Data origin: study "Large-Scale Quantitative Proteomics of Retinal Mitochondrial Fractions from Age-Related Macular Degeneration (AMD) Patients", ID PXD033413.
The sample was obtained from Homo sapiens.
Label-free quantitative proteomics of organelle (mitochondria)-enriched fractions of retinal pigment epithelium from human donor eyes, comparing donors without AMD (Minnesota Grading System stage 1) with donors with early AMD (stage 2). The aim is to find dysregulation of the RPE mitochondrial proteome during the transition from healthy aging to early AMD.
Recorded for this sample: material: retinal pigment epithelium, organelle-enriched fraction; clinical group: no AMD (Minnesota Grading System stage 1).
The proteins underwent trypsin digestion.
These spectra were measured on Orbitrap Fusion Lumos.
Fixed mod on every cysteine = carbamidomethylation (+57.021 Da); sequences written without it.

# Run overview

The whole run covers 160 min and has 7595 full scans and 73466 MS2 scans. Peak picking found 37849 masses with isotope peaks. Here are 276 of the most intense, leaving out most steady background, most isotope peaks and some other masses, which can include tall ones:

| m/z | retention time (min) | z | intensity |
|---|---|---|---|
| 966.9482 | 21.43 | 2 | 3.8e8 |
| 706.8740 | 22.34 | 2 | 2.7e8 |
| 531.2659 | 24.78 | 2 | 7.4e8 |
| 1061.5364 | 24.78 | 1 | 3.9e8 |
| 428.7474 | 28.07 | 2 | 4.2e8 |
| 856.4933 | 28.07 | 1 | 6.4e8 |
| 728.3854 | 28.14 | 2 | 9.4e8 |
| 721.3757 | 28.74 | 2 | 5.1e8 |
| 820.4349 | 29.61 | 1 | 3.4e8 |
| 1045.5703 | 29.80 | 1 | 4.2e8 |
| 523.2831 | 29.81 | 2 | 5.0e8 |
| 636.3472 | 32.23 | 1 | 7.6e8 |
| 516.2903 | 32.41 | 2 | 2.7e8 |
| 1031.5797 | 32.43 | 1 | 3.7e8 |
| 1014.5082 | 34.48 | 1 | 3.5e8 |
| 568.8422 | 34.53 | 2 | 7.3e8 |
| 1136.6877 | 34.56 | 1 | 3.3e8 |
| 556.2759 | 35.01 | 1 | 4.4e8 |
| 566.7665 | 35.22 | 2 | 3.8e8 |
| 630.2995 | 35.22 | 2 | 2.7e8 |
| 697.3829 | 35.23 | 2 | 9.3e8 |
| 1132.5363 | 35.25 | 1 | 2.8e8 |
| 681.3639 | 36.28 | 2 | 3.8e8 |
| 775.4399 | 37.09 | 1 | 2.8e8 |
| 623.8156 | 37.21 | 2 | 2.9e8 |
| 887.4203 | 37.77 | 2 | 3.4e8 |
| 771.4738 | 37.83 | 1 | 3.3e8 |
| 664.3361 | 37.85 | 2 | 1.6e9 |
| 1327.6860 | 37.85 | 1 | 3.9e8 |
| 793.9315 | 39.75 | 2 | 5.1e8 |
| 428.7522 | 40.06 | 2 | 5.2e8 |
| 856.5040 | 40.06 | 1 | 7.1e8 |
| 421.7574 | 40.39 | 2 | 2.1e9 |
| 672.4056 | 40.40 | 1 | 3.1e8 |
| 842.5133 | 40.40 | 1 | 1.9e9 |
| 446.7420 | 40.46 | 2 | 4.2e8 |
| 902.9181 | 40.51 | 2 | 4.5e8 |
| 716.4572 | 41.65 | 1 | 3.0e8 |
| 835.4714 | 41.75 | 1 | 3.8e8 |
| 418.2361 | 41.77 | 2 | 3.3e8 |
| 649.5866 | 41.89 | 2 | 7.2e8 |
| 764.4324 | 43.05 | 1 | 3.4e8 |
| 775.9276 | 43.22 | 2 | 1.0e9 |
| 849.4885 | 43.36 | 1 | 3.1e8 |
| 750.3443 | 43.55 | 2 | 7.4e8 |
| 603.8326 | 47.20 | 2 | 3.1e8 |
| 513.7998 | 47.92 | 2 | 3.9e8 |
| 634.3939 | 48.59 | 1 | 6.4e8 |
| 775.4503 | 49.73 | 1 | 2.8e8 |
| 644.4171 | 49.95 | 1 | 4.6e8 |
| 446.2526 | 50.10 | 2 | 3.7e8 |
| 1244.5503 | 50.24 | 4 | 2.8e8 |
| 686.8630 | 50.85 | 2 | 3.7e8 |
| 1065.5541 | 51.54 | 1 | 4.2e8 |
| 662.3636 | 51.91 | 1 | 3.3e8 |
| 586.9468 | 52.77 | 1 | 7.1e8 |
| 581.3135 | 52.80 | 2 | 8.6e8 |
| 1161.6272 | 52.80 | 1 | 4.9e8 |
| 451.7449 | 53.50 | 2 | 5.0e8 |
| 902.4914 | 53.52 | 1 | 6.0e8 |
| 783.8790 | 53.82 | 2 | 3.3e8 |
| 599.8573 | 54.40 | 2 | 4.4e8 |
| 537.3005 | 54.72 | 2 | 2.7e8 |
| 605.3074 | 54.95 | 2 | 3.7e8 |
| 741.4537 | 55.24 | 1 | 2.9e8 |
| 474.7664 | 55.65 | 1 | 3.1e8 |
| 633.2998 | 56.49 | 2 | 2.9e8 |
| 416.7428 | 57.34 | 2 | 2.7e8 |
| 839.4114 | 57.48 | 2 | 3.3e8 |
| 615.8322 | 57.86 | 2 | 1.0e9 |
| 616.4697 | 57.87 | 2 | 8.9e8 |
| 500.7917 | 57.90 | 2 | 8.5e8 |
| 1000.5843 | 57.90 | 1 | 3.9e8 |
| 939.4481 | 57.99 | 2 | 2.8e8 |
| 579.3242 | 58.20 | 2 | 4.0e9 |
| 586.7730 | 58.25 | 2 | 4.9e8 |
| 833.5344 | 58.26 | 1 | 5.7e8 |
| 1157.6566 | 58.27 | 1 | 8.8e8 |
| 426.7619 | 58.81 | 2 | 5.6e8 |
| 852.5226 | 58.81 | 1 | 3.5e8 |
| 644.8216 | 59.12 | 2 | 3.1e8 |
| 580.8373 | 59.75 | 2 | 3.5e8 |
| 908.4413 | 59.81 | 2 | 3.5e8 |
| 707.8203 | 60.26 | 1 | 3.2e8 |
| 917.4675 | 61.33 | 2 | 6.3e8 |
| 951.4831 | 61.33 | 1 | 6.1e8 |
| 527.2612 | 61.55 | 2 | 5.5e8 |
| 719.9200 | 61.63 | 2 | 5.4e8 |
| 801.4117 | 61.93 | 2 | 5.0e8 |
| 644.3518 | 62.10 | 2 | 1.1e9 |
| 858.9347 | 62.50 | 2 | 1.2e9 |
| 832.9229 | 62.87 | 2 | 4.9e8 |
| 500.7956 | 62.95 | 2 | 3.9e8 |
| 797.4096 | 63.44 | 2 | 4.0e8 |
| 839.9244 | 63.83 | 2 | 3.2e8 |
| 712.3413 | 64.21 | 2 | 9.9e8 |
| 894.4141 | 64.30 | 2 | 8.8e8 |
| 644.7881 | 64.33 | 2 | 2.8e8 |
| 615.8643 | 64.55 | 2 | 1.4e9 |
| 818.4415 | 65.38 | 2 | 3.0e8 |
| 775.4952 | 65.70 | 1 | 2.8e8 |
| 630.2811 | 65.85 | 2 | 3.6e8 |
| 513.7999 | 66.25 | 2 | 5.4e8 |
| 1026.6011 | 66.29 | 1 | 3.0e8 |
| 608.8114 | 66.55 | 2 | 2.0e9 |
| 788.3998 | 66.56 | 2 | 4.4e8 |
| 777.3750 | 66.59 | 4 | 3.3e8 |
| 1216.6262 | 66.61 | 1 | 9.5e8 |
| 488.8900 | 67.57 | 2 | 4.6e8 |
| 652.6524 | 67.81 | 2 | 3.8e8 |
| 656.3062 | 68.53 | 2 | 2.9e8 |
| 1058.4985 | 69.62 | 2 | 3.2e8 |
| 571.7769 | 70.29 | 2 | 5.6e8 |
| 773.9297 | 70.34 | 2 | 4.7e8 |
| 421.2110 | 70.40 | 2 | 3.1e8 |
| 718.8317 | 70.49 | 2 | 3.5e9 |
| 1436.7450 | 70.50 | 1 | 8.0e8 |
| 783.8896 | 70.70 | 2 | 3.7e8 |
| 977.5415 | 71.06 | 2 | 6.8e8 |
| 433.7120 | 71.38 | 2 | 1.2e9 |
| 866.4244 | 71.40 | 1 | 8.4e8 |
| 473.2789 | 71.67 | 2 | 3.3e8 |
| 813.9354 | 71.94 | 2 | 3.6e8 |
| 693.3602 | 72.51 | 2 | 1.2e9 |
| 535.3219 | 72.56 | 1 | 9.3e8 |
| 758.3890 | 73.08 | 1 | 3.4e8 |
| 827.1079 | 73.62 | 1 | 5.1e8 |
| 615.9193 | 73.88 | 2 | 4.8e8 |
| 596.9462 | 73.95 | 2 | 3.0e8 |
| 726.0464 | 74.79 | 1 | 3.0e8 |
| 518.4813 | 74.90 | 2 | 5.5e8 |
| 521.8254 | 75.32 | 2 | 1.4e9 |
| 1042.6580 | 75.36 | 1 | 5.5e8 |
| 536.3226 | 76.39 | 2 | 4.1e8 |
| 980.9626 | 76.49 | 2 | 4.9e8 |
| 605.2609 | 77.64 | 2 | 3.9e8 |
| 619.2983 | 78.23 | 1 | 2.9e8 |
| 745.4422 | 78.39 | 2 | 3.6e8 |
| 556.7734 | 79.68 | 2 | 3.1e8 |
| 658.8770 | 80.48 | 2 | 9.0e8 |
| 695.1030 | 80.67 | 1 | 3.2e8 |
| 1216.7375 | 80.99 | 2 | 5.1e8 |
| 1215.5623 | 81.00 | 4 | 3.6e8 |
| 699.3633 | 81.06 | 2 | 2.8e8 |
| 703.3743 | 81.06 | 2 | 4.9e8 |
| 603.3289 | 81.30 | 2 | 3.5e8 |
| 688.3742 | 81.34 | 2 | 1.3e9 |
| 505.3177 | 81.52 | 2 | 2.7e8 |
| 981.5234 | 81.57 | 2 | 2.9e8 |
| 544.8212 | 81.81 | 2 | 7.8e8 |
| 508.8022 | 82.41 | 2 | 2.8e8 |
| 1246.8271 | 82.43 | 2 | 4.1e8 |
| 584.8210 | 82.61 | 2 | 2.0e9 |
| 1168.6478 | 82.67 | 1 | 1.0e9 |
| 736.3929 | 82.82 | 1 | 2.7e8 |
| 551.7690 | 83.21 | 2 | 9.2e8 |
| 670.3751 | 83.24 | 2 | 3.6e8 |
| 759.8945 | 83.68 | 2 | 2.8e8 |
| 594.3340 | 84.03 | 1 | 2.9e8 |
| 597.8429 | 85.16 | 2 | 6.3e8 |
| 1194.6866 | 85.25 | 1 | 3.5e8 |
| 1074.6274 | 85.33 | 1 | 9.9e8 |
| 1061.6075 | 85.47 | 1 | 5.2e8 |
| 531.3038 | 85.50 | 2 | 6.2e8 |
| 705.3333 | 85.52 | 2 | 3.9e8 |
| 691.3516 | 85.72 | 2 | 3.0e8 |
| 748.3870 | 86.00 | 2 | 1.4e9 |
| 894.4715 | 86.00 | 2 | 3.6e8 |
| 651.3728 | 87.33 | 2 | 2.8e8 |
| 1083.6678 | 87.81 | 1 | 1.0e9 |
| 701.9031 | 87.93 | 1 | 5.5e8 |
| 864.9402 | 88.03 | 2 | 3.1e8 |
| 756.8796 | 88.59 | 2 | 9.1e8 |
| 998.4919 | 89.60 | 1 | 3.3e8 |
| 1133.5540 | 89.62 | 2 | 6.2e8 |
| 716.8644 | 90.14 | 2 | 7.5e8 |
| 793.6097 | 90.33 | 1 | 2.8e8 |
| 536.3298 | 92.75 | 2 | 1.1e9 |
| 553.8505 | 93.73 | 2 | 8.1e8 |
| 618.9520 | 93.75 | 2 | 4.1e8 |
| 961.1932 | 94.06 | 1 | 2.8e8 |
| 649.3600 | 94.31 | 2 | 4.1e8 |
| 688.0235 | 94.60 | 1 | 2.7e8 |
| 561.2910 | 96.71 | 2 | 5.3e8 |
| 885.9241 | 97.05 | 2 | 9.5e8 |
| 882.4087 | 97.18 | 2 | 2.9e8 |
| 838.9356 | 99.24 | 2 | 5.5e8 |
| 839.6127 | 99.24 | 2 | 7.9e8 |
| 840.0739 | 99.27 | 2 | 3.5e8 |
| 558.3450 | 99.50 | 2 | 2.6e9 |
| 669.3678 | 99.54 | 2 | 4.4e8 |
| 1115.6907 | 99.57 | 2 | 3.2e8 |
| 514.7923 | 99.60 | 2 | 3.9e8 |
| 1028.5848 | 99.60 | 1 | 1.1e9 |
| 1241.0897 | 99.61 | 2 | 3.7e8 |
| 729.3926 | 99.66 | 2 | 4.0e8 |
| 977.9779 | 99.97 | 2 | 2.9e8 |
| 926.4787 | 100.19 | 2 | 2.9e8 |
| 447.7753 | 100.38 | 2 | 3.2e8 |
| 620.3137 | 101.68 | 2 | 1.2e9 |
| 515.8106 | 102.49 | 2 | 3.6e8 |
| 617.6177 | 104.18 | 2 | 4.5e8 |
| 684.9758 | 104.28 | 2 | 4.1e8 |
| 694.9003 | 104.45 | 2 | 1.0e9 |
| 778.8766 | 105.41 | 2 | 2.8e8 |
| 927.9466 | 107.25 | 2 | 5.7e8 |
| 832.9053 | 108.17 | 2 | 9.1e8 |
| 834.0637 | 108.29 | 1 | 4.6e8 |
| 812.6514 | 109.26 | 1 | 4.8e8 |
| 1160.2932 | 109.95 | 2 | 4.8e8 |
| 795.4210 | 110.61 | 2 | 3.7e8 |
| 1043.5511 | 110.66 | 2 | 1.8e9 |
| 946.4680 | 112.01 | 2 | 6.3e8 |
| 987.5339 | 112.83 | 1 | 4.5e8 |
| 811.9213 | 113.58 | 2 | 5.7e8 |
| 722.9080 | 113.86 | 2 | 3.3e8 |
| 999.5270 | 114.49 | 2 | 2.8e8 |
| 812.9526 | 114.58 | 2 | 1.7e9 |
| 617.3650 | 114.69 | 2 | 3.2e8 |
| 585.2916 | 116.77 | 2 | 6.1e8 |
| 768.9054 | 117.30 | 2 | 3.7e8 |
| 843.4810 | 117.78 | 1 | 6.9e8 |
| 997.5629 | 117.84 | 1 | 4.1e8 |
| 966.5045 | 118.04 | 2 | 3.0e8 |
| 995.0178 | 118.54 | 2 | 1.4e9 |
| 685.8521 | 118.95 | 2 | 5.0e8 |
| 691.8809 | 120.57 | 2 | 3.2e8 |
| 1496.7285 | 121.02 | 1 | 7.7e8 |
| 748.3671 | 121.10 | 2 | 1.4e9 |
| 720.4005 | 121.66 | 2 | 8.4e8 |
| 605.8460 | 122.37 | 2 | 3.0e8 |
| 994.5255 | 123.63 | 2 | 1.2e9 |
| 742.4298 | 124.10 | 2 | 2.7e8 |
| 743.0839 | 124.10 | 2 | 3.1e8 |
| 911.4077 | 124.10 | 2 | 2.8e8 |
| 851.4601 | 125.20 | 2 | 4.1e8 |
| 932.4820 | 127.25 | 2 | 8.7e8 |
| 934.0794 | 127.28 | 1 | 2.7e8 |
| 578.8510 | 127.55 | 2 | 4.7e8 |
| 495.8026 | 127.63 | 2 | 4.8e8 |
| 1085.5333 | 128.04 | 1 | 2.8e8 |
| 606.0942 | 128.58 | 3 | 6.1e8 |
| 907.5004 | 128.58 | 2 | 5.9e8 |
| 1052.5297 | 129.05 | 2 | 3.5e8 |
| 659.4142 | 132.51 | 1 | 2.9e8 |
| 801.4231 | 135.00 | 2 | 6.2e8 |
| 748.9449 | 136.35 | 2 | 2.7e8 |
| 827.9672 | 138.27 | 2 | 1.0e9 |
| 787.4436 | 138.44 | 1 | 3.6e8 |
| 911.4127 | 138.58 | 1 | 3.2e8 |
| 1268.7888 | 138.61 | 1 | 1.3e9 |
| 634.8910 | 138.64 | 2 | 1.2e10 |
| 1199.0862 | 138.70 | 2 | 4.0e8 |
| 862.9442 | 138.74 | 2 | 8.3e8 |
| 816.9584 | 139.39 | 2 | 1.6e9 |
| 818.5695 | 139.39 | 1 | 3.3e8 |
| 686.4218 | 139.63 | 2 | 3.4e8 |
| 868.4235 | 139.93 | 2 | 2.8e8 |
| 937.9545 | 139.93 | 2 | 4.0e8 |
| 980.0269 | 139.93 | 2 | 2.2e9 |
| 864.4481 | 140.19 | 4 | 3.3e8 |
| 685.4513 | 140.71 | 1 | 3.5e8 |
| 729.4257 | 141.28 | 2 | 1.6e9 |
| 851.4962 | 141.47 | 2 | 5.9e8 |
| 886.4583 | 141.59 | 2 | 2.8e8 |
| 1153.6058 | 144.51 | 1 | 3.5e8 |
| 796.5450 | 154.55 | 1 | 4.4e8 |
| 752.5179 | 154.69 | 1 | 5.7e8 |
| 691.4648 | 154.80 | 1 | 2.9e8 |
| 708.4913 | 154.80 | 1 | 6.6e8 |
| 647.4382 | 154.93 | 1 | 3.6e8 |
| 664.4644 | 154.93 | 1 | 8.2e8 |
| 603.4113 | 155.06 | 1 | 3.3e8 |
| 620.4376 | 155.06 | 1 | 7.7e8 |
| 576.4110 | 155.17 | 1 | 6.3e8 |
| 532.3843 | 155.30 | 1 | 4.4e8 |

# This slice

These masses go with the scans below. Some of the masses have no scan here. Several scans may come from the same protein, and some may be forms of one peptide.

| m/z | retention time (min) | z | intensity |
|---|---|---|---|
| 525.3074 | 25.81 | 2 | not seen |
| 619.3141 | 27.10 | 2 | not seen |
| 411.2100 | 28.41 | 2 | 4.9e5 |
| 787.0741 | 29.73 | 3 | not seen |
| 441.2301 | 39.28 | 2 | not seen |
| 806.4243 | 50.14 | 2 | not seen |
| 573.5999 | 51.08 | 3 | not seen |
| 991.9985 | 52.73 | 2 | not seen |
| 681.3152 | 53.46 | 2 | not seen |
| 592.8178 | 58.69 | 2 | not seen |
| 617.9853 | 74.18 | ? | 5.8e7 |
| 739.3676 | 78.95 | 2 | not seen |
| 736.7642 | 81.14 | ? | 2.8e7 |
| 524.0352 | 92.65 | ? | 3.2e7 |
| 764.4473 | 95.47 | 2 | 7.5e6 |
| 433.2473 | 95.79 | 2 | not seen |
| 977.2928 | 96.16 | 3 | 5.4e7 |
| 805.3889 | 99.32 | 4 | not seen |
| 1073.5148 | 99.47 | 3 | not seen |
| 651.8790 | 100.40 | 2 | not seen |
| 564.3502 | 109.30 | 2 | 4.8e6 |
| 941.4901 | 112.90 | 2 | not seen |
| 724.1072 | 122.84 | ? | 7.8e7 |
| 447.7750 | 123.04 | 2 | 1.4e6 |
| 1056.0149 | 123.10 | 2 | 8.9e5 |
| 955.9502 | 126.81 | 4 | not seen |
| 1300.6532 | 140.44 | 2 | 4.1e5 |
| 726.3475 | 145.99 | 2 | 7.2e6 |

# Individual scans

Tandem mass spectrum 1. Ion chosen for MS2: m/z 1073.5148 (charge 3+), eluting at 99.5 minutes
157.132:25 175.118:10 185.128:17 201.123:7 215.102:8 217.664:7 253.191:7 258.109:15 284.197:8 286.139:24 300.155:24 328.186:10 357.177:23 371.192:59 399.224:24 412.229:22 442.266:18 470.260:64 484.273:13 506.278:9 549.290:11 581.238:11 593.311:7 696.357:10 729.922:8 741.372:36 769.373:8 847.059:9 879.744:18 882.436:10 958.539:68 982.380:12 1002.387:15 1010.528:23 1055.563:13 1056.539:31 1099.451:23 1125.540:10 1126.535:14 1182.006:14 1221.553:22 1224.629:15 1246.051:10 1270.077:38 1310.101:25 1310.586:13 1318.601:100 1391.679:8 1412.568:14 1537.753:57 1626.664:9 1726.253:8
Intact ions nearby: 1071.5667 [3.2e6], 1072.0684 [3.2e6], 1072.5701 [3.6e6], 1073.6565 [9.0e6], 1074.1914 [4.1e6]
Assignments: {"412.23": "y3 +HQK", "549.29": "y4 +H", "696.36": "y5 +F", "882.44": "y6 +W", "1010.53": "y7 +K", "1224.63": "y9 +VD", "1537.75": "y12 +PTD", "769.37": "y12^2", "1221.55": "y20^2", "1270.08": "y21^2 +P", "1318.60": "y22^2 +P", "185.13": "b2 +AI", "284.20": "b3 +V", "399.22": "b4 +D", "470.26": "b5 +A", "1310.10": "y22-17^2", "157.13": "a2", "442.27": "a5", "201.12": "int(TV)", "215.10": "int(VD)", "286.14": "int(VDA)", "300.16": "int(DAL)", "328.19": "int(IVD)", "581.24": "int(PPPCE)"}
Call: AIVDALPPPCESACTVPTDVDKWFHHQK
Match confidence: 0.99
Runners-up: nothing close
Protein: Inorganic pyrophosphatase (PPA1, Q15181)

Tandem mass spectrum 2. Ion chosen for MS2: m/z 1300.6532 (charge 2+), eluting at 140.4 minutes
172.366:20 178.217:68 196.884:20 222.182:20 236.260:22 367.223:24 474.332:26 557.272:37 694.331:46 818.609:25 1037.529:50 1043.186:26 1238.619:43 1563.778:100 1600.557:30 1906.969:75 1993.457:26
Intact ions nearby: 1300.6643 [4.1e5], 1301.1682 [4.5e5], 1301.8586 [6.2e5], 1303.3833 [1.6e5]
Assignments: {"1238.62": "y10", "1563.78": "y13 +PLD", "1906.97": "y16 +PFV", "557.27": "b5", "694.33": "b6 +H", "1037.53": "b9 +PFV"}
Call: (pyro)-EFANIHPFVPLDQAQGYQQLFR
Match confidence: 0.35
Runners-up: nothing close
Protein: Glycine dehydrogenase (decarboxylating), mitochondrial (GLDC, P23378), if the peptide is right

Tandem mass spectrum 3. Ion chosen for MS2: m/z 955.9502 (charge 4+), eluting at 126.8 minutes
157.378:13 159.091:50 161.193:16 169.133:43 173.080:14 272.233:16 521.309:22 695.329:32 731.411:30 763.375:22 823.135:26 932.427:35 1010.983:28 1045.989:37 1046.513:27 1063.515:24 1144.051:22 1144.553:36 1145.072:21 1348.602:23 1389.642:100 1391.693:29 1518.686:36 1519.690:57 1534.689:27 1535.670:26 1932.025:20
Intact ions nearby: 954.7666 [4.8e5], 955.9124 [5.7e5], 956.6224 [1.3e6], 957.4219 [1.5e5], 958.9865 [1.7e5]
Assignments: {"731.41": "y6", "1389.64": "y12", "695.33": "y12^2", "1518.69": "y13 +E", "1045.99": "y19^2", "1144.05": "y21^2 +PV", "932.43": "b8", "1348.60": "b12", "1534.69": "b13 +W", "159.09": "Imm-W", "1144.55": "y21^2 iso1", "1519.69": "y13 iso1"}
Call: LQDYGFHAPTMSWPVAGTLMVEPTESEDKAELDR
Match confidence: 0.60
Runners-up: nothing close
Protein: Glycine dehydrogenase (decarboxylating), mitochondrial (GLDC, P23378), if the peptide is right

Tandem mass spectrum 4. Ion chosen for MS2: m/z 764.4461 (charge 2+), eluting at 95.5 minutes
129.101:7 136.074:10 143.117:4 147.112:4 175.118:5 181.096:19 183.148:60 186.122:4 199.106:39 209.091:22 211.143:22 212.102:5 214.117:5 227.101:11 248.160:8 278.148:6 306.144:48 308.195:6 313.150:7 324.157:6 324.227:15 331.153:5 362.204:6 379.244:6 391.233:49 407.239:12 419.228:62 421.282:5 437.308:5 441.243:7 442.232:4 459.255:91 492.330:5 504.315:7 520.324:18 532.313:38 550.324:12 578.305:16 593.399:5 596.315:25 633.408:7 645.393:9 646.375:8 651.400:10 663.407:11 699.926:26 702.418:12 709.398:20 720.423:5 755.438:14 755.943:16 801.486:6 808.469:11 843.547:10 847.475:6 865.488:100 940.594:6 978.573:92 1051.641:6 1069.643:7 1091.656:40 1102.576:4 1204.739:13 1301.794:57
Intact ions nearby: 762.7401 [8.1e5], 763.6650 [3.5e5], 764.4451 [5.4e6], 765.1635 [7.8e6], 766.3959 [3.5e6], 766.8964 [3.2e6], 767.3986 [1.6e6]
Assignments: {"147.11": "y1 +K", "248.16": "y2 +T", "362.20": "y3 +N", "459.26": "y4 +P", "596.32": "y5 +H", "709.40": "y6 +L", "808.47": "y7 +V", "865.49": "y8 +G", "978.57": "y9 +L", "1091.66": "y10 +L", "1204.74": "y11 +L", "1301.79": "y12 +P", "651.40": "y12^2", "699.93": "y13^2 +P", "227.10": "b2 +EP", "324.16": "b3 +P", "550.32": "b5 +LL", "663.41": "b6 +L", "720.42": "b7 +G", "1069.64": "b10 +VLH", "129.10": "y1-18", "441.24": "y4-18", "442.23": "y4-17", "578.31": "y5-18", "847.48": "y8-18", "209.09": "b2-18", "306.14": "b3-18", "419.23": "b4-18", "532.31": "b5-18", "645.39": "b6-18", "702.42": "b7-18", "801.49": "b8-18", "199.11": "a2", "755.44": "precursor-18^2", "183.15": "int(PL-28)", "211.14": "int(PL)", "212.10": "int(PN)", "308.20": "int(PPL)", "313.15": "int(PNT)", "324.23": "int(PLL)", "407.24": "int(GVLH)", "421.28": "int(PPLL)", "437.31": "int(PLLL)", "593.40": "int(PLLLGV)", "755.94": "precursor-18^2 iso1"}
Call: EPPLLLGVLHPNTK
Match confidence: 0.99
Runners-up: nothing close
Protein: Adipocyte plasma membrane-associated protein (APMAP, Q9HDC9)

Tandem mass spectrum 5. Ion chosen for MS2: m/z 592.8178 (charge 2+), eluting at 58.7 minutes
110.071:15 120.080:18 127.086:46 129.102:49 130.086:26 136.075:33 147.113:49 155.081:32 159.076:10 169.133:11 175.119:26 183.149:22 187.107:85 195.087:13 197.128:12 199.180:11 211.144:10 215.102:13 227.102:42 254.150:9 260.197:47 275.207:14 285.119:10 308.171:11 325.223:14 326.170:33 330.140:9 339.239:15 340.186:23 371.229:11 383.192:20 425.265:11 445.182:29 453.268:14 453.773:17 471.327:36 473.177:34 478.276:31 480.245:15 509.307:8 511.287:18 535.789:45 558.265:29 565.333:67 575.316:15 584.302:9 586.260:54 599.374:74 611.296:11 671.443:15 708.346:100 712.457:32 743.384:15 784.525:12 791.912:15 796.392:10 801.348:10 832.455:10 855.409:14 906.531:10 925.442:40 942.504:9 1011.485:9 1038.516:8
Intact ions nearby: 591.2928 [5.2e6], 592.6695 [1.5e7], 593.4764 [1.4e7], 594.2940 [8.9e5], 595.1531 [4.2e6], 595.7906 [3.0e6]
Assignments: {"147.11": "y1 +K", "260.20": "y2 +I", "599.37": "y5 +PIE", "712.46": "y6 +L", "425.27": "y7^2 +H", "906.53": "y8 +G", "453.77": "y8^2", "511.29": "y9^2 +D", "473.18": "b4", "586.26": "b5 +L", "796.39": "b7 +PI", "925.44": "b8 +E", "1038.52": "b9 +I", "129.10": "y1-18", "130.09": "y1-17", "371.23": "y3-18", "445.18": "a4", "558.27": "a5", "584.30": "precursor-17^2", "308.17": "int(GHL)", "340.19": "int(PIE)", "453.27": "int(LPIE)", "110.07": "Imm-H", "136.08": "Imm-Y"}
Call: YDGHLPIEIK
Match confidence: 0.99
Runners-up: nothing close
Protein: Nicotinamide phosphoribosyltransferase (NAMPT, P43490)

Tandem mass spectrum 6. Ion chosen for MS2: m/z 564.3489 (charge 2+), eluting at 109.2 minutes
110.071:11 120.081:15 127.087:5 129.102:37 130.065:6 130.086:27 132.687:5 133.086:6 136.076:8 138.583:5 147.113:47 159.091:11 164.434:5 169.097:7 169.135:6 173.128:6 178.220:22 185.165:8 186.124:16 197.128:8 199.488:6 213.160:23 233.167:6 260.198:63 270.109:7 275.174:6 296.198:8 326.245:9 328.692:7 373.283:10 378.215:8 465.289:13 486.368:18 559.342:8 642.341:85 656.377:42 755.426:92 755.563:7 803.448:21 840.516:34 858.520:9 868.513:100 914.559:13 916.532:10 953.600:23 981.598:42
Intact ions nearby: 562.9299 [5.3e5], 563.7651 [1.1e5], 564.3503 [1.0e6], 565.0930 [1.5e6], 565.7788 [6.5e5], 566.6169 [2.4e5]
Assignments: {"147.11": "y1 +K", "260.20": "y2 +L", "373.28": "y3 +L", "486.37": "y4 +L", "642.34": "b5", "755.43": "b6 +L", "378.22": "b6^2", "868.51": "b7 +L", "981.60": "b8 +L", "129.10": "y1-18", "130.09": "y1-17", "953.60": "y8-18", "840.52": "a7", "159.09": "Imm-W"}
Call: RGIWELLLK
Match confidence: 0.55
Runners-up: RAIWDLILK (confidence 0.45)
More than one sequence is compatible with the scan.
Protein: Phospholipid-transporting ATPase ABCA7 (ABCA7, Q8IZY2) (or a close relative), if the peptide is right

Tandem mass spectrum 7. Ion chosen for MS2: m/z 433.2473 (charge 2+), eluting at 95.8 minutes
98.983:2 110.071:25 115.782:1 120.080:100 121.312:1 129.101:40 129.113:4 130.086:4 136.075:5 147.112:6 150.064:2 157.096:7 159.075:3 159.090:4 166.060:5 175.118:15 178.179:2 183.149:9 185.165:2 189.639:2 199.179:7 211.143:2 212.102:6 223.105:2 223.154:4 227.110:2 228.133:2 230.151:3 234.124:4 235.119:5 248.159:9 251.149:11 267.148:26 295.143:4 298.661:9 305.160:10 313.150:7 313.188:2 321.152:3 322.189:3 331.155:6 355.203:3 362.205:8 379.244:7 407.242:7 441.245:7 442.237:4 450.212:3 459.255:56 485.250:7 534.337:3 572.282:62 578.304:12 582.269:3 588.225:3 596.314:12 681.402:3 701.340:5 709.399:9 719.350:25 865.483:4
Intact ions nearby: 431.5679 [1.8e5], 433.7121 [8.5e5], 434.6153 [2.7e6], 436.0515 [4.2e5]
Against scan 4, this peptide measures about 662.40 Da lighter. Recurring here: that scan's y1, y2, y3, y4, y5 and y6. Shifted by that mass: scan 4's b10 to 407.24 (b4 here).
Assignments: {"147.11": "y1 +K", "248.16": "y2 +T", "362.21": "y3 +N", "459.26": "y4 +P", "596.31": "y5 +H", "298.66": "y5^2", "709.40": "y6 +L", "355.20": "y6^2", "157.10": "b2 +GV", "407.24": "b4 +LH", "130.09": "y1-17", "230.15": "y2-18", "441.25": "y4-18", "578.30": "y5-18", "129.10": "a2", "379.24": "a4", "865.48": "precursor", "313.15": "int(PNT)", "450.21": "int(HPNT)", "110.07": "Imm-H"}
Call: GVLHPNTK
Match confidence: 0.99
Runners-up: nothing close
Protein: Adipocyte plasma membrane-associated protein (APMAP, Q9HDC9)

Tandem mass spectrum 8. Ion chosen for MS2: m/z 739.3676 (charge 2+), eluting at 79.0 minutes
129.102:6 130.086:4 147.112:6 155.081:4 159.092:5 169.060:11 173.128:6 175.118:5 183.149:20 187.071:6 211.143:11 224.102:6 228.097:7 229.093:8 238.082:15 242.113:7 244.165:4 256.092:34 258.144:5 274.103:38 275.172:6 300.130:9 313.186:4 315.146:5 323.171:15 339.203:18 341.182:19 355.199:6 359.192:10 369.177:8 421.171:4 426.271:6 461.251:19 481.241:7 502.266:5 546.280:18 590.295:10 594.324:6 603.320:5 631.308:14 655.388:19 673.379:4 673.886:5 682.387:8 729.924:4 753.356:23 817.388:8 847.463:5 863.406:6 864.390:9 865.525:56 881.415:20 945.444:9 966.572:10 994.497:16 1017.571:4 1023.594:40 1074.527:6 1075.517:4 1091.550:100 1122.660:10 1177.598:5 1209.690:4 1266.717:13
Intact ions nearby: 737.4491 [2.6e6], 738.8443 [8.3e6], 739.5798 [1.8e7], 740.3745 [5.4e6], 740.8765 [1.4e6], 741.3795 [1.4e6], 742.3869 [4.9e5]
Assignments: {"147.11": "y1 +K", "275.17": "y2 +Q", "461.25": "y3 +W", "590.30": "y4 +E", "753.36": "y5 +Y", "881.42": "y6 +Q", "994.50": "y7 +L", "1091.55": "y8 +P", "546.28": "y8^2", "187.07": "b2 +EG", "274.10": "b3 +S", "129.10": "y1-18", "130.09": "y1-17", "258.14": "y2-17", "863.41": "y6-18", "864.39": "y6-17", "1074.53": "y8-17", "169.06": "b2-18", "256.09": "b3-18", "369.18": "b4-18", "315.15": "int(WQ)", "339.20": "int(PLQ)", "421.17": "int(QYE)", "502.27": "int(PLQY)", "631.31": "int(PLQYE)", "817.39": "int(PLQYEW)", "159.09": "Imm-W"}
Call: EGSLPLQYEWQK
Match confidence: 0.99
Runners-up: nothing close
Protein: Coxsackievirus and adenovirus receptor (CXADR, P78310)
Probably co-isolated: LPGSVGTPLPGVQVR, 2+, precursor 738.93. Ions: y1 175.12, b2 211.14, b4 355.20, y6 655.39, y8 865.53, y9 966.57, y10 1023.59, y11 1122.66, y12 1209.69, y13 1266.72

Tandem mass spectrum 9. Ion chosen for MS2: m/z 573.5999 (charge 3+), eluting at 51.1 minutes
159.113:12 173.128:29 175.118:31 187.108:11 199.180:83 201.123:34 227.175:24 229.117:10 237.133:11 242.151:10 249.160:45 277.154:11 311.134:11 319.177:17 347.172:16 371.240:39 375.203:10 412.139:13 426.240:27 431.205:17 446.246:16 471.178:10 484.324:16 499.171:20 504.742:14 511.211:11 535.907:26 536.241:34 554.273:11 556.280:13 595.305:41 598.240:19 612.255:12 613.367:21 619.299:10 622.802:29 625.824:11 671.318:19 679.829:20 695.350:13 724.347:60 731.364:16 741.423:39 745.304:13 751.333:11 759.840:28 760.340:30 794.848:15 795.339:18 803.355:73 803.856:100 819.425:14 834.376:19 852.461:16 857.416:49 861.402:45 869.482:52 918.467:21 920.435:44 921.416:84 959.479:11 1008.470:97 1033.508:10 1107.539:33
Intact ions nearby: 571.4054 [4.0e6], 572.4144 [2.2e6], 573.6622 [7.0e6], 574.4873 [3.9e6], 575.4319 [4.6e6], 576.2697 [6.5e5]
Assignments: {"175.12": "y1 +R", "595.31": "y4 +FCI", "724.35": "y5 +E", "861.40": "y6 +H", "431.21": "y6^2", "1008.47": "y7 +F", "504.74": "y7^2", "1107.54": "y8 +V", "554.27": "y8^2", "622.80": "y9^2 +H", "679.83": "y10^2 +N", "759.84": "y11^2 +C", "803.36": "y12^2 +S", "535.91": "y12^3", "201.12": "b2 +LS", "612.26": "b5 +CNH", "671.32": "y10-17^2", "751.33": "y11-17^2", "794.85": "y12-17^2", "173.13": "a2", "412.14": "int(CNH)", "499.17": "int(SCNH)", "511.21": "int(CNHV)", "536.24": "y12^3 iso1", "760.34": "y11^2 iso1", "803.86": "y12^2 iso1"}
Call: LSCNHVFHEFCIR
Match confidence: 0.99
Runners-up: nothing close
Protein: E3 ubiquitin ligase RNF121 (RNF121, Q9H920) (or a close relative)
Probably co-isolated: YLQQELPVR, 2+, precursor 573.32. Ions: b2 277.15, y3 371.24, y4 484.32, y5 613.37, y6 741.42, y7 869.48

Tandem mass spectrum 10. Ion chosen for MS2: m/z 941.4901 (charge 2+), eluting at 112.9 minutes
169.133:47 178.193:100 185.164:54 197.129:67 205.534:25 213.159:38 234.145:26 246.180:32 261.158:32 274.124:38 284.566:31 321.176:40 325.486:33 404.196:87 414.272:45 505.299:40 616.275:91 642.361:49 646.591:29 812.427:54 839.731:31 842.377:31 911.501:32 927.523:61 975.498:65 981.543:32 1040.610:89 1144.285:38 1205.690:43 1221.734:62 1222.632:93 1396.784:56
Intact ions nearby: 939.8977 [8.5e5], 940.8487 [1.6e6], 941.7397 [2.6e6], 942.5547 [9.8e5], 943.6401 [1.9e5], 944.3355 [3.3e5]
Assignments: {"234.15": "y2 +SK", "321.18": "y3 +S", "505.30": "y5 +AI", "642.36": "y6 +H", "927.52": "y9 +ATL", "1040.61": "y10 +L", "1396.78": "y13 +NEI", "197.13": "b2 +PV", "842.38": "b7", "169.13": "a2"}
Call: PVCENEILATLHAISSK
Match confidence: 0.99
Runners-up: nothing close
Protein: Glycine dehydrogenase (decarboxylating), mitochondrial (GLDC, P23378)

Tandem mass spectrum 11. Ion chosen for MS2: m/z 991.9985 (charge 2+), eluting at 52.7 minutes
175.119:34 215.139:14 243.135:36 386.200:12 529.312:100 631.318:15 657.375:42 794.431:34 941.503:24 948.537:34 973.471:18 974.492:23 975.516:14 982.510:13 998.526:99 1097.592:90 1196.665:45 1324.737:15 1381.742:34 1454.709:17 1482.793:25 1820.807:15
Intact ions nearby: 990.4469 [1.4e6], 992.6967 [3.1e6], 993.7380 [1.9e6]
Assignments: {"175.12": "y1 +R", "529.31": "y5", "657.38": "y6 +Q", "794.43": "y7 +H", "941.50": "y8 +F", "998.53": "y9 +G", "1097.59": "y10 +V", "1196.67": "y11 +V", "1324.74": "y12 +Q", "1381.74": "y13 +G", "1482.79": "y14 +T", "243.14": "b2 +LE", "1454.71": "b13", "215.14": "a2"}
Call: LEEETGQVVGFHQPGSIR
Match confidence: 0.99
Runners-up: nothing close
Protein: Dimethylglycine dehydrogenase, mitochondrial (DMGDH, Q9UI17)

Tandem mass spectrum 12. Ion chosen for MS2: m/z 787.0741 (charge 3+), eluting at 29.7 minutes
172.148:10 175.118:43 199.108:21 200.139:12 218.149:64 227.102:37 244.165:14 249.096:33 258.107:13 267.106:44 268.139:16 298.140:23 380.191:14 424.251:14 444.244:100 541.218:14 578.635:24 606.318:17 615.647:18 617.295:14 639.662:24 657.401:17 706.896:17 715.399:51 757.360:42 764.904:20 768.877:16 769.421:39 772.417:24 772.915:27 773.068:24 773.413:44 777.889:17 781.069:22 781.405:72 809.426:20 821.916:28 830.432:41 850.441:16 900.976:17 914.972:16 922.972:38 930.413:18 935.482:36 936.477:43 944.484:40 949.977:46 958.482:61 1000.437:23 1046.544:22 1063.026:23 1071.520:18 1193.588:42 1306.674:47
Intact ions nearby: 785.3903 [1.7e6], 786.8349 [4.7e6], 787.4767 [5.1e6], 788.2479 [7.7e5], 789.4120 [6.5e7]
Assignments: {"218.15": "y2 +AK", "444.24": "y4 +PE", "930.41": "y9", "1046.54": "y19^2", "268.14": "b2 +(pyro)-QR", "715.40": "b12^2", "772.92": "b13^2 +D", "830.43": "b14^2 +D", "922.97": "b16^2 +GQ", "958.48": "b17^2 +A", "1071.52": "b19^2 +PE", "200.14": "y2-18", "706.90": "b12-17^2", "821.92": "b14-17^2", "850.44": "b15-17^2", "949.98": "b17-17^2", "1063.03": "b19-17^2", "781.07": "precursor-18^3", "781.41": "precursor-17^3", "199.11": "int(PE-28)", "227.10": "int(PE)", "298.14": "int(APE)", "424.25": "int(PQVV)", "773.41": "b13^2 iso1"}
Call: (pyro)-QRRPLRPQVVTDDDGQAPEAK
Match confidence: 0.90
Runners-up: nothing close
Protein: Adipocyte plasma membrane-associated protein (APMAP, Q9HDC9)

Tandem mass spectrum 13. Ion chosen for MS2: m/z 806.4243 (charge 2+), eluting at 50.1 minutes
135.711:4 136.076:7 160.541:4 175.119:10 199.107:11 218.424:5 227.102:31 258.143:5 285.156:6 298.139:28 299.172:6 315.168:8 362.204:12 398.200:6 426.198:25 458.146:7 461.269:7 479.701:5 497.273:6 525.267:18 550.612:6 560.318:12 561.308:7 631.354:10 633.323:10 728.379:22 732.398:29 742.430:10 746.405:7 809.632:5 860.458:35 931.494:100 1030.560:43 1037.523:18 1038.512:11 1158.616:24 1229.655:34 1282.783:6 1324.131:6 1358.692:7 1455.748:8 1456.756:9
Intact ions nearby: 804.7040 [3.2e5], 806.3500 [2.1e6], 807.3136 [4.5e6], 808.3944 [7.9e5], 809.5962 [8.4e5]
Assignments: {"175.12": "y1 +R", "560.32": "y6", "631.35": "y7 +A", "732.40": "y8 +T", "860.46": "y9 +Q", "931.49": "y10 +A", "1030.56": "y11 +V", "1158.62": "y12 +Q", "1229.66": "y13 +A", "1358.69": "y14 +E", "1455.75": "y15 +P", "728.38": "y15^2", "199.11": "int(PE-28)", "227.10": "int(PE)", "258.14": "int(SGL)", "298.14": "int(PEA)", "299.17": "int(AQV)", "315.17": "int(GSGL)", "426.20": "int(PEAQ)", "525.27": "int(PEAQV)", "1456.76": "y15 iso1"}
Call: GVPEAQVAQTAGSGLAR
Match confidence: 0.99
Runners-up: nothing close
Protein: Phospholipid-transporting ATPase ABCA7 (ABCA7, Q8IZY2)
Probably co-isolated: SGDSEVYQLGDVSQK, 2+, precursor 806.38. Ions: y3 362.20, y4 461.27, y6 633.32, y7 746.41, y9 1037.52

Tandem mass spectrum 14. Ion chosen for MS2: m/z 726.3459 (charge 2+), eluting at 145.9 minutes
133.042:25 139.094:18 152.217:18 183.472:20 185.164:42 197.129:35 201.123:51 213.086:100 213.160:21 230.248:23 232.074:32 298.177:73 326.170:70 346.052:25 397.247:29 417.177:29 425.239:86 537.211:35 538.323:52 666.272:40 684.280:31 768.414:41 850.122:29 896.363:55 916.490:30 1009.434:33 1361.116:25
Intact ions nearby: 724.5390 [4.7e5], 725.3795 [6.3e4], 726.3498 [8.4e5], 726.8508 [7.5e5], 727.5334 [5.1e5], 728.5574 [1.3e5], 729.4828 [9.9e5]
Assignments: -
Call: no confident match

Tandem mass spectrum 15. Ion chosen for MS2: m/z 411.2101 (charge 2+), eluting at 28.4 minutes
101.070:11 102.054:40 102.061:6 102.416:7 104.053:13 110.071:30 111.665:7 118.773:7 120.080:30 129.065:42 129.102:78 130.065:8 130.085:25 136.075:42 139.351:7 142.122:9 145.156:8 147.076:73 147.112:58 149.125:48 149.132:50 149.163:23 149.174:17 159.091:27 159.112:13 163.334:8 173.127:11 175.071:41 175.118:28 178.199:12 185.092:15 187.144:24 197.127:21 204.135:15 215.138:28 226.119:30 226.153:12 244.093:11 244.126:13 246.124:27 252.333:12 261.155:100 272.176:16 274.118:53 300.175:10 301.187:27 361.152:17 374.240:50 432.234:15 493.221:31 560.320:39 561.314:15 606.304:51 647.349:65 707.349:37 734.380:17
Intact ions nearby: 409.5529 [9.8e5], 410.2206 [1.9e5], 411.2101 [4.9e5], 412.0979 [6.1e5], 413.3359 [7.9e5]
Assignments: {"147.11": "y1 +K", "261.16": "y2 +N", "374.24": "y3 +I", "560.32": "y4 +W", "647.35": "y5 +S", "734.38": "y6 +S", "175.07": "b2 +SS", "129.10": "y1-18", "130.09": "y1-17", "244.13": "y2-17", "244.09": "b3-18", "147.08": "a2", "361.15": "int(SSW)", "159.09": "Imm-W"}
Call: SSSWINK
Match confidence: 0.99
Runners-up: nothing close
Protein: Peroxisomal biogenesis factor 3 (PEX3, P56589)

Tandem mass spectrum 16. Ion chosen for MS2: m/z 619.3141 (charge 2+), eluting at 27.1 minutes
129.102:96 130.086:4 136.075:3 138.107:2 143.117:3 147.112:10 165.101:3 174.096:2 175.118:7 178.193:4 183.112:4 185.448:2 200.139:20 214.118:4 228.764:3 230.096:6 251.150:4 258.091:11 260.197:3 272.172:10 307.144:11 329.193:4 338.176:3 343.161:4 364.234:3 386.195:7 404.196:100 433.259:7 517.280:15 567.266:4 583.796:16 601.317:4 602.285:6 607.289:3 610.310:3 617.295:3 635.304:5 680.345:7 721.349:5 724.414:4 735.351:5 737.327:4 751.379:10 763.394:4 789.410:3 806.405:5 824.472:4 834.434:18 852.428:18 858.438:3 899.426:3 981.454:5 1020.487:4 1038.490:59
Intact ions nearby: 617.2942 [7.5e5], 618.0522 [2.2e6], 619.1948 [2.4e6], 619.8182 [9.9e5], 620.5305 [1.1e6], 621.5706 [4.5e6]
Assignments: {"147.11": "y1 +K", "307.14": "y2 +C", "404.20": "y3 +P", "517.28": "y4 +L", "680.35": "y5 +Y", "751.38": "y6 +A", "852.43": "y7 +T", "1038.49": "y9 +GE", "583.80": "y10^2 +K", "200.14": "b2 +AK", "721.35": "b7", "834.43": "b8 +L", "129.10": "y1-18", "130.09": "y1-17", "1020.49": "y9-18", "183.11": "b2-17", "610.31": "precursor-18^2", "230.10": "int(PC-28)", "258.09": "int(PC)", "136.08": "Imm-Y"}
Call: AKGETAYLPCK
Match confidence: 0.99
Runners-up: nothing close
Protein: Coxsackievirus and adenovirus receptor (CXADR, P78310)

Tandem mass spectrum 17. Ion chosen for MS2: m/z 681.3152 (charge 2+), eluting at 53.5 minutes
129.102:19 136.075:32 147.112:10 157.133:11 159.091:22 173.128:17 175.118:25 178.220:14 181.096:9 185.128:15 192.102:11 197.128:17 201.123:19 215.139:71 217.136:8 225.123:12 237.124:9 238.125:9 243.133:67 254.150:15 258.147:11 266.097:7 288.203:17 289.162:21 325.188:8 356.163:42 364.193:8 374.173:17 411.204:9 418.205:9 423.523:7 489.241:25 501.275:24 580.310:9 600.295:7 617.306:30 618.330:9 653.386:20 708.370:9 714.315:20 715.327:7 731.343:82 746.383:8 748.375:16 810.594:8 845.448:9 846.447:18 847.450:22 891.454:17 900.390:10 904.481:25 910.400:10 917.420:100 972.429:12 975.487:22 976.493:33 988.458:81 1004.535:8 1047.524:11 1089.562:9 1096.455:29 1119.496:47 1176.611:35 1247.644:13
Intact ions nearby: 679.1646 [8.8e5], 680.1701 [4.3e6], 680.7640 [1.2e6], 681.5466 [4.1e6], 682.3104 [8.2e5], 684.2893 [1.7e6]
Assignments: {"175.12": "y1 +R", "289.16": "y2 +N", "418.21": "y3 +E", "489.24": "y4 +A", "617.31": "y5 +Q", "731.34": "y6 +N", "917.42": "y7 +W", "988.46": "y8 +A", "1119.50": "y9 +M", "243.13": "b2 +EL", "374.17": "b3 +M", "714.32": "y6-17", "900.39": "y7-17", "225.12": "b2-18", "356.16": "b3-18", "215.14": "a2", "159.09": "Imm-W"}
Call: ELMAWNQAENR
Match confidence: 0.99
Runners-up: nothing close
Protein: Small ribosomal subunit protein mS26 (MRPS26, Q9BYN8)

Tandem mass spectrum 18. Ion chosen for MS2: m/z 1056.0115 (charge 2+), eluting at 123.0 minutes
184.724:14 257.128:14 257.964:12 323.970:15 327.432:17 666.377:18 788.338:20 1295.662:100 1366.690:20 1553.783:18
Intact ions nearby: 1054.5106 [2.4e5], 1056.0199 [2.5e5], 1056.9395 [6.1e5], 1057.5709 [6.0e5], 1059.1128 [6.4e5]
Assignments: {"666.38": "y6", "1295.66": "y12", "1366.69": "y13 +A", "257.13": "b4"}
Call: GAAGQSSWAPAGQEFASFLTK
Match confidence: 0.60
Runners-up: nothing close
Protein: P protein (OCA2, Q04671), if the peptide is right

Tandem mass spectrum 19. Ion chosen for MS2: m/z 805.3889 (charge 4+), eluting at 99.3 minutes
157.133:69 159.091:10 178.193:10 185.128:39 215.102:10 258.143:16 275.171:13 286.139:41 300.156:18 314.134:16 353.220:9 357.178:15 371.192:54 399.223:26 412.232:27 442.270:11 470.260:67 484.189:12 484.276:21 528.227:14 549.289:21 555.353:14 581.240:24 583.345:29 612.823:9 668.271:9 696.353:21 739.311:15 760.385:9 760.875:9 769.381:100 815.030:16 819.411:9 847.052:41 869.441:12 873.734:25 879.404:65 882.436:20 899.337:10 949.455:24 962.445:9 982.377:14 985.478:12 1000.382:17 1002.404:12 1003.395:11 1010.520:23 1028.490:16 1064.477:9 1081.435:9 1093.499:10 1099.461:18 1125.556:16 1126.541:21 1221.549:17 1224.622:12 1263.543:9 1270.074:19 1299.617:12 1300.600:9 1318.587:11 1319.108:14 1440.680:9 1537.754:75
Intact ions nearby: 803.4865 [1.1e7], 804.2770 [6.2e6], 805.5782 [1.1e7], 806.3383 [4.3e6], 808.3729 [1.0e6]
Same neutral mass as scan 1, in a different charge state and at about the same time. Recurring here: scan 1's y5, y6, y7, y9, y12, y12^2, y20^2 and y21^2.
Assignments: {"275.17": "y2 +QK", "412.23": "y3 +H", "549.29": "y4 +H", "696.35": "y5 +F", "882.44": "y6 +W", "1010.52": "y7 +K", "1125.56": "y8 +D", "1224.62": "y9 +V", "612.82": "y9^2", "1537.75": "y12 +PTD", "769.38": "y12^2", "869.44": "y14^2 +TV", "949.46": "y15^2 +C", "1028.49": "y17^2 +SA", "1221.55": "y20^2 +PCE", "1270.07": "y21^2 +P", "847.05": "y21^3", "879.40": "y22^3 +P", "185.13": "b2 +AI", "399.22": "b4 +VD", "470.26": "b5 +A", "583.35": "b6 +L", "258.14": "y2-17", "760.88": "y12-17^2", "157.13": "a2", "555.35": "a6", "215.10": "int(VD)", "286.14": "int(VDA)", "300.16": "int(DAL)", "314.13": "int(PTD)", "484.19": "int(PPCE)", "528.23": "int(PTDVD)", "581.24": "int(PPPCE)", "668.27": "int(PPPCES)", "159.09": "Imm-W"}
Call: AIVDALPPPCESACTVPTDVDKWFHHQK
Match confidence: 0.99
Runners-up: nothing close
Protein: Inorganic pyrophosphatase (PPA1, Q15181)

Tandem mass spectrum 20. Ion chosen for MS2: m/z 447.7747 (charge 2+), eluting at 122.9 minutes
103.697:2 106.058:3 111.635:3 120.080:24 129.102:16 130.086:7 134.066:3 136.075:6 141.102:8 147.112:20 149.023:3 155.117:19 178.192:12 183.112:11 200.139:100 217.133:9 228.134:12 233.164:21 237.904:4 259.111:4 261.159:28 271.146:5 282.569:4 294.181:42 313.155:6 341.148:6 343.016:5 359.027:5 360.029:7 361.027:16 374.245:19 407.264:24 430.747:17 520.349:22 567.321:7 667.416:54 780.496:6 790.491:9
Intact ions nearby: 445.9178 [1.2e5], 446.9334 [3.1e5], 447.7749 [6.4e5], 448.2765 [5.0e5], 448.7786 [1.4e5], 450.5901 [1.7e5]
Assignments: {"147.11": "y1 +K", "294.18": "y2 +F", "407.26": "y3 +L", "520.35": "y4 +L", "667.42": "y5 +F", "780.50": "y6 +I", "228.13": "b2 +NI", "129.10": "y1-18", "130.09": "y1-17", "200.14": "a2", "233.16": "int(IF-28)", "261.16": "int(IF)", "374.25": "int(IFL)", "120.08": "Imm-F"}
Call: NIFLLFK
Match confidence: 0.99
Runners-up: nothing close
Protein: Double-stranded RNA-specific adenosine deaminase (ADAR, P55265)

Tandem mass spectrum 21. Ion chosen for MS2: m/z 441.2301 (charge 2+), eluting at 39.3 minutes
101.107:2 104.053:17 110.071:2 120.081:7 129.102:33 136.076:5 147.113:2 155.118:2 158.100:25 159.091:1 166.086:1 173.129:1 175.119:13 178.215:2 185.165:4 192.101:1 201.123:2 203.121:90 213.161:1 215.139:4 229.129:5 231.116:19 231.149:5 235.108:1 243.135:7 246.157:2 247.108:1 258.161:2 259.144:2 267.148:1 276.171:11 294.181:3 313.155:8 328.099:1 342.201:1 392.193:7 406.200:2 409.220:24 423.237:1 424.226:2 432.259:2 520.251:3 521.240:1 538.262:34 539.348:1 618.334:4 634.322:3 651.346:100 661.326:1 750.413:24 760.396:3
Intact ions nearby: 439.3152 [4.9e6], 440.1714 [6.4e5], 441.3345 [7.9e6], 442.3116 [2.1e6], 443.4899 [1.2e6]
Assignments: {"175.12": "y1 +R", "246.16": "y2 +A", "409.22": "y3 +Y", "538.26": "y4 +E", "651.35": "y5 +I", "750.41": "y6 +V", "231.12": "b2 +MV", "229.13": "y2-17", "392.19": "y3-17", "520.25": "y4-18", "521.24": "y4-17", "634.32": "y5-17", "203.12": "a2", "185.17": "int(VI-28)", "213.16": "int(VI)", "215.14": "int(IE-28)", "235.11": "int(YA)", "243.14": "int(IE)", "342.20": "int(VIE)", "406.20": "int(IEY)", "104.05": "Imm-M", "136.08": "Imm-Y"}
Call: MVIEYAR
Match confidence: 0.99
Runners-up: nothing close
Protein: Beta-hexosaminidase subunit beta (HEXB, P07686)

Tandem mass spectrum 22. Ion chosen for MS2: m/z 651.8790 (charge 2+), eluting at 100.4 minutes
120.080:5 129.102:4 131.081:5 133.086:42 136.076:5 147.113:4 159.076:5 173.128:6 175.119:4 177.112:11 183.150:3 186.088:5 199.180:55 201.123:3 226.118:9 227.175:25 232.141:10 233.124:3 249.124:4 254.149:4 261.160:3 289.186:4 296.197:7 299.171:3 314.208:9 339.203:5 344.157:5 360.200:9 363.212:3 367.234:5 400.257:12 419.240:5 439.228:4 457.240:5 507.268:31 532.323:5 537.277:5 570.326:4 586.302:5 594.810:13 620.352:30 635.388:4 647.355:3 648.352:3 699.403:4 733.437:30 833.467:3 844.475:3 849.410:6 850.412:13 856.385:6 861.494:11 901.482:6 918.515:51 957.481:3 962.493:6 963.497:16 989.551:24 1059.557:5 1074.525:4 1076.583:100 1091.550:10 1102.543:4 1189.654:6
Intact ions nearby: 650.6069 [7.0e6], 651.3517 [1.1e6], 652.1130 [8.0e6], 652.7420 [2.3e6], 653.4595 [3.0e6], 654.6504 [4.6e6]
Assignments: {"175.12": "y1 +R", "232.14": "y2 +G", "360.20": "y3 +Q", "507.27": "y4 +F", "620.35": "y5 +L", "733.44": "y6 +L", "861.49": "y7 +Q", "918.52": "y8 +G", "989.55": "y9 +A", "1076.58": "y10 +S", "227.18": "b2 +LL", "314.21": "b3 +S", "570.33": "b6 +AGQ", "844.48": "y7-17", "901.48": "y8-17", "1059.56": "y10-17", "296.20": "b3-18", "367.23": "b4-18", "199.18": "a2", "131.08": "int(SA-28)", "159.08": "int(SA)", "173.13": "int(LS-28)", "186.09": "int(GQ)", "201.12": "int(LS)", "261.16": "int(LF)", "299.17": "int(GQL)", "344.16": "int(SAGQ)", "120.08": "Imm-F"}
Call: LLSAGQLLFQGR
Match confidence: 0.99
Runners-up: nothing close
Protein: Mpv17-like protein 2 (MPV17L2, Q567V2)

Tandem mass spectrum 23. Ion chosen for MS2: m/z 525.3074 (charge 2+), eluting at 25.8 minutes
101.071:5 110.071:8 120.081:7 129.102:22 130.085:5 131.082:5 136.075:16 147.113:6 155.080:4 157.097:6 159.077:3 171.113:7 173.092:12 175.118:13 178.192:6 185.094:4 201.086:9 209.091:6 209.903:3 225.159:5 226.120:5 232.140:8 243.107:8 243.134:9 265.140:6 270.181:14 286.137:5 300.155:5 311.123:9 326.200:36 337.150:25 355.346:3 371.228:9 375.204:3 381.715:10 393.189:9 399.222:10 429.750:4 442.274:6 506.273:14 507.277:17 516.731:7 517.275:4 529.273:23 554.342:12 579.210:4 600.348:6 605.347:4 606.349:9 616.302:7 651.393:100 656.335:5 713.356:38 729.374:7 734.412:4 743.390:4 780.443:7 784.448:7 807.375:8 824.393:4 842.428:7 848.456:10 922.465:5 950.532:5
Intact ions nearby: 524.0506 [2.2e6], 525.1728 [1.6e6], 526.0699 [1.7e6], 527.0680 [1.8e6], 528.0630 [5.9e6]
Assignments: {"175.12": "y1 +R", "554.34": "y5", "651.39": "y6 +P", "326.20": "y6^2", "780.44": "y7 +E", "950.53": "y9 +GL", "157.10": "b2 +VG", "270.18": "b3 +L", "399.22": "b4 +E", "381.72": "y7-18^2", "129.10": "a2", "371.23": "a4", "300.16": "int(GLE)"}
Call: VGLEPPPGKR
Match confidence: 0.99
Runners-up: nothing close
Protein: Cancer-related nucleoside-triphosphatase (NTPCR, Q9BSD7)

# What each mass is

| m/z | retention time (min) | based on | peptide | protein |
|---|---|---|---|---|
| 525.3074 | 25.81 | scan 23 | VGLEPPPGKR | NTPCR |
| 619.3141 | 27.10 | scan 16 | AKGETAYLPCK | CXADR |
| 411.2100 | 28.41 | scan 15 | SSSWINK | PEX3 |
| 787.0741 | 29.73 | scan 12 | (pyro)-QRRPLRPQVVTDDDGQAPEAK | APMAP |
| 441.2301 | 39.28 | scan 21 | MVIEYAR | HEXB |
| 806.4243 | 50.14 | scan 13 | GVPEAQVAQTAGSGLAR | ABCA7 |
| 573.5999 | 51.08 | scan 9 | LSCNHVFHEFCIR | RNF121 (or a close relative) |
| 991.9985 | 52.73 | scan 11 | LEEETGQVVGFHQPGSIR | DMGDH |
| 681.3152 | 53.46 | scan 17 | ELMAWNQAENR | MRPS26 |
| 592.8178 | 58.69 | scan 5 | YDGHLPIEIK | NAMPT |
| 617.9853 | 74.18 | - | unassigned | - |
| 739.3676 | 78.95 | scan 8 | EGSLPLQYEWQK | CXADR |
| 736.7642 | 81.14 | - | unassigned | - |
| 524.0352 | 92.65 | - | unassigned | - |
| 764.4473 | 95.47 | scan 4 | EPPLLLGVLHPNTK | APMAP |
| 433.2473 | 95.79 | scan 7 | GVLHPNTK | APMAP |
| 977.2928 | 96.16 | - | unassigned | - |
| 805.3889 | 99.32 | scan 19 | AIVDALPPPCESACTVPTDVDKWFHHQK | PPA1 |
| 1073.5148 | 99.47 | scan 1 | AIVDALPPPCESACTVPTDVDKWFHHQK | PPA1 |
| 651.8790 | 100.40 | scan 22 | LLSAGQLLFQGR | MPV17L2 |
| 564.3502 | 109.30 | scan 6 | RGIWELLLK (uncertain) | ABCA7 (or a close relative), if the peptide is right |
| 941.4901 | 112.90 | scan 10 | PVCENEILATLHAISSK | GLDC |
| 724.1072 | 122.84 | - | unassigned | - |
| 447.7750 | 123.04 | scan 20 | NIFLLFK | ADAR |
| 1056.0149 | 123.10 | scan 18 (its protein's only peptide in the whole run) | GAAGQSSWAPAGQEFASFLTK (uncertain) | OCA2, if the peptide is right (rests on one peptide) |
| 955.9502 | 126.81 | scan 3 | LQDYGFHAPTMSWPVAGTLMVEPTESEDKAELDR (uncertain) | GLDC, if the peptide is right |
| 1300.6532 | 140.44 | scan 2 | (pyro)-EFANIHPFVPLDQAQGYQQLFR (only a guess) | GLDC, if the peptide is right |
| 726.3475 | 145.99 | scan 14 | unassigned | - |

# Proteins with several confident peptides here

- Scans 4, 7 and 12: 3 peptides of Adipocyte plasma membrane-associated protein (APMAP, Q9HDC9). These scans cover residues 9-29 and 74-87 of its 416 residues.
- Scans 8 and 16: 2 peptides of Coxsackievirus and adenovirus receptor (CXADR, P78310). These scans cover residues 32-42 and 166-177 of its 365 residues.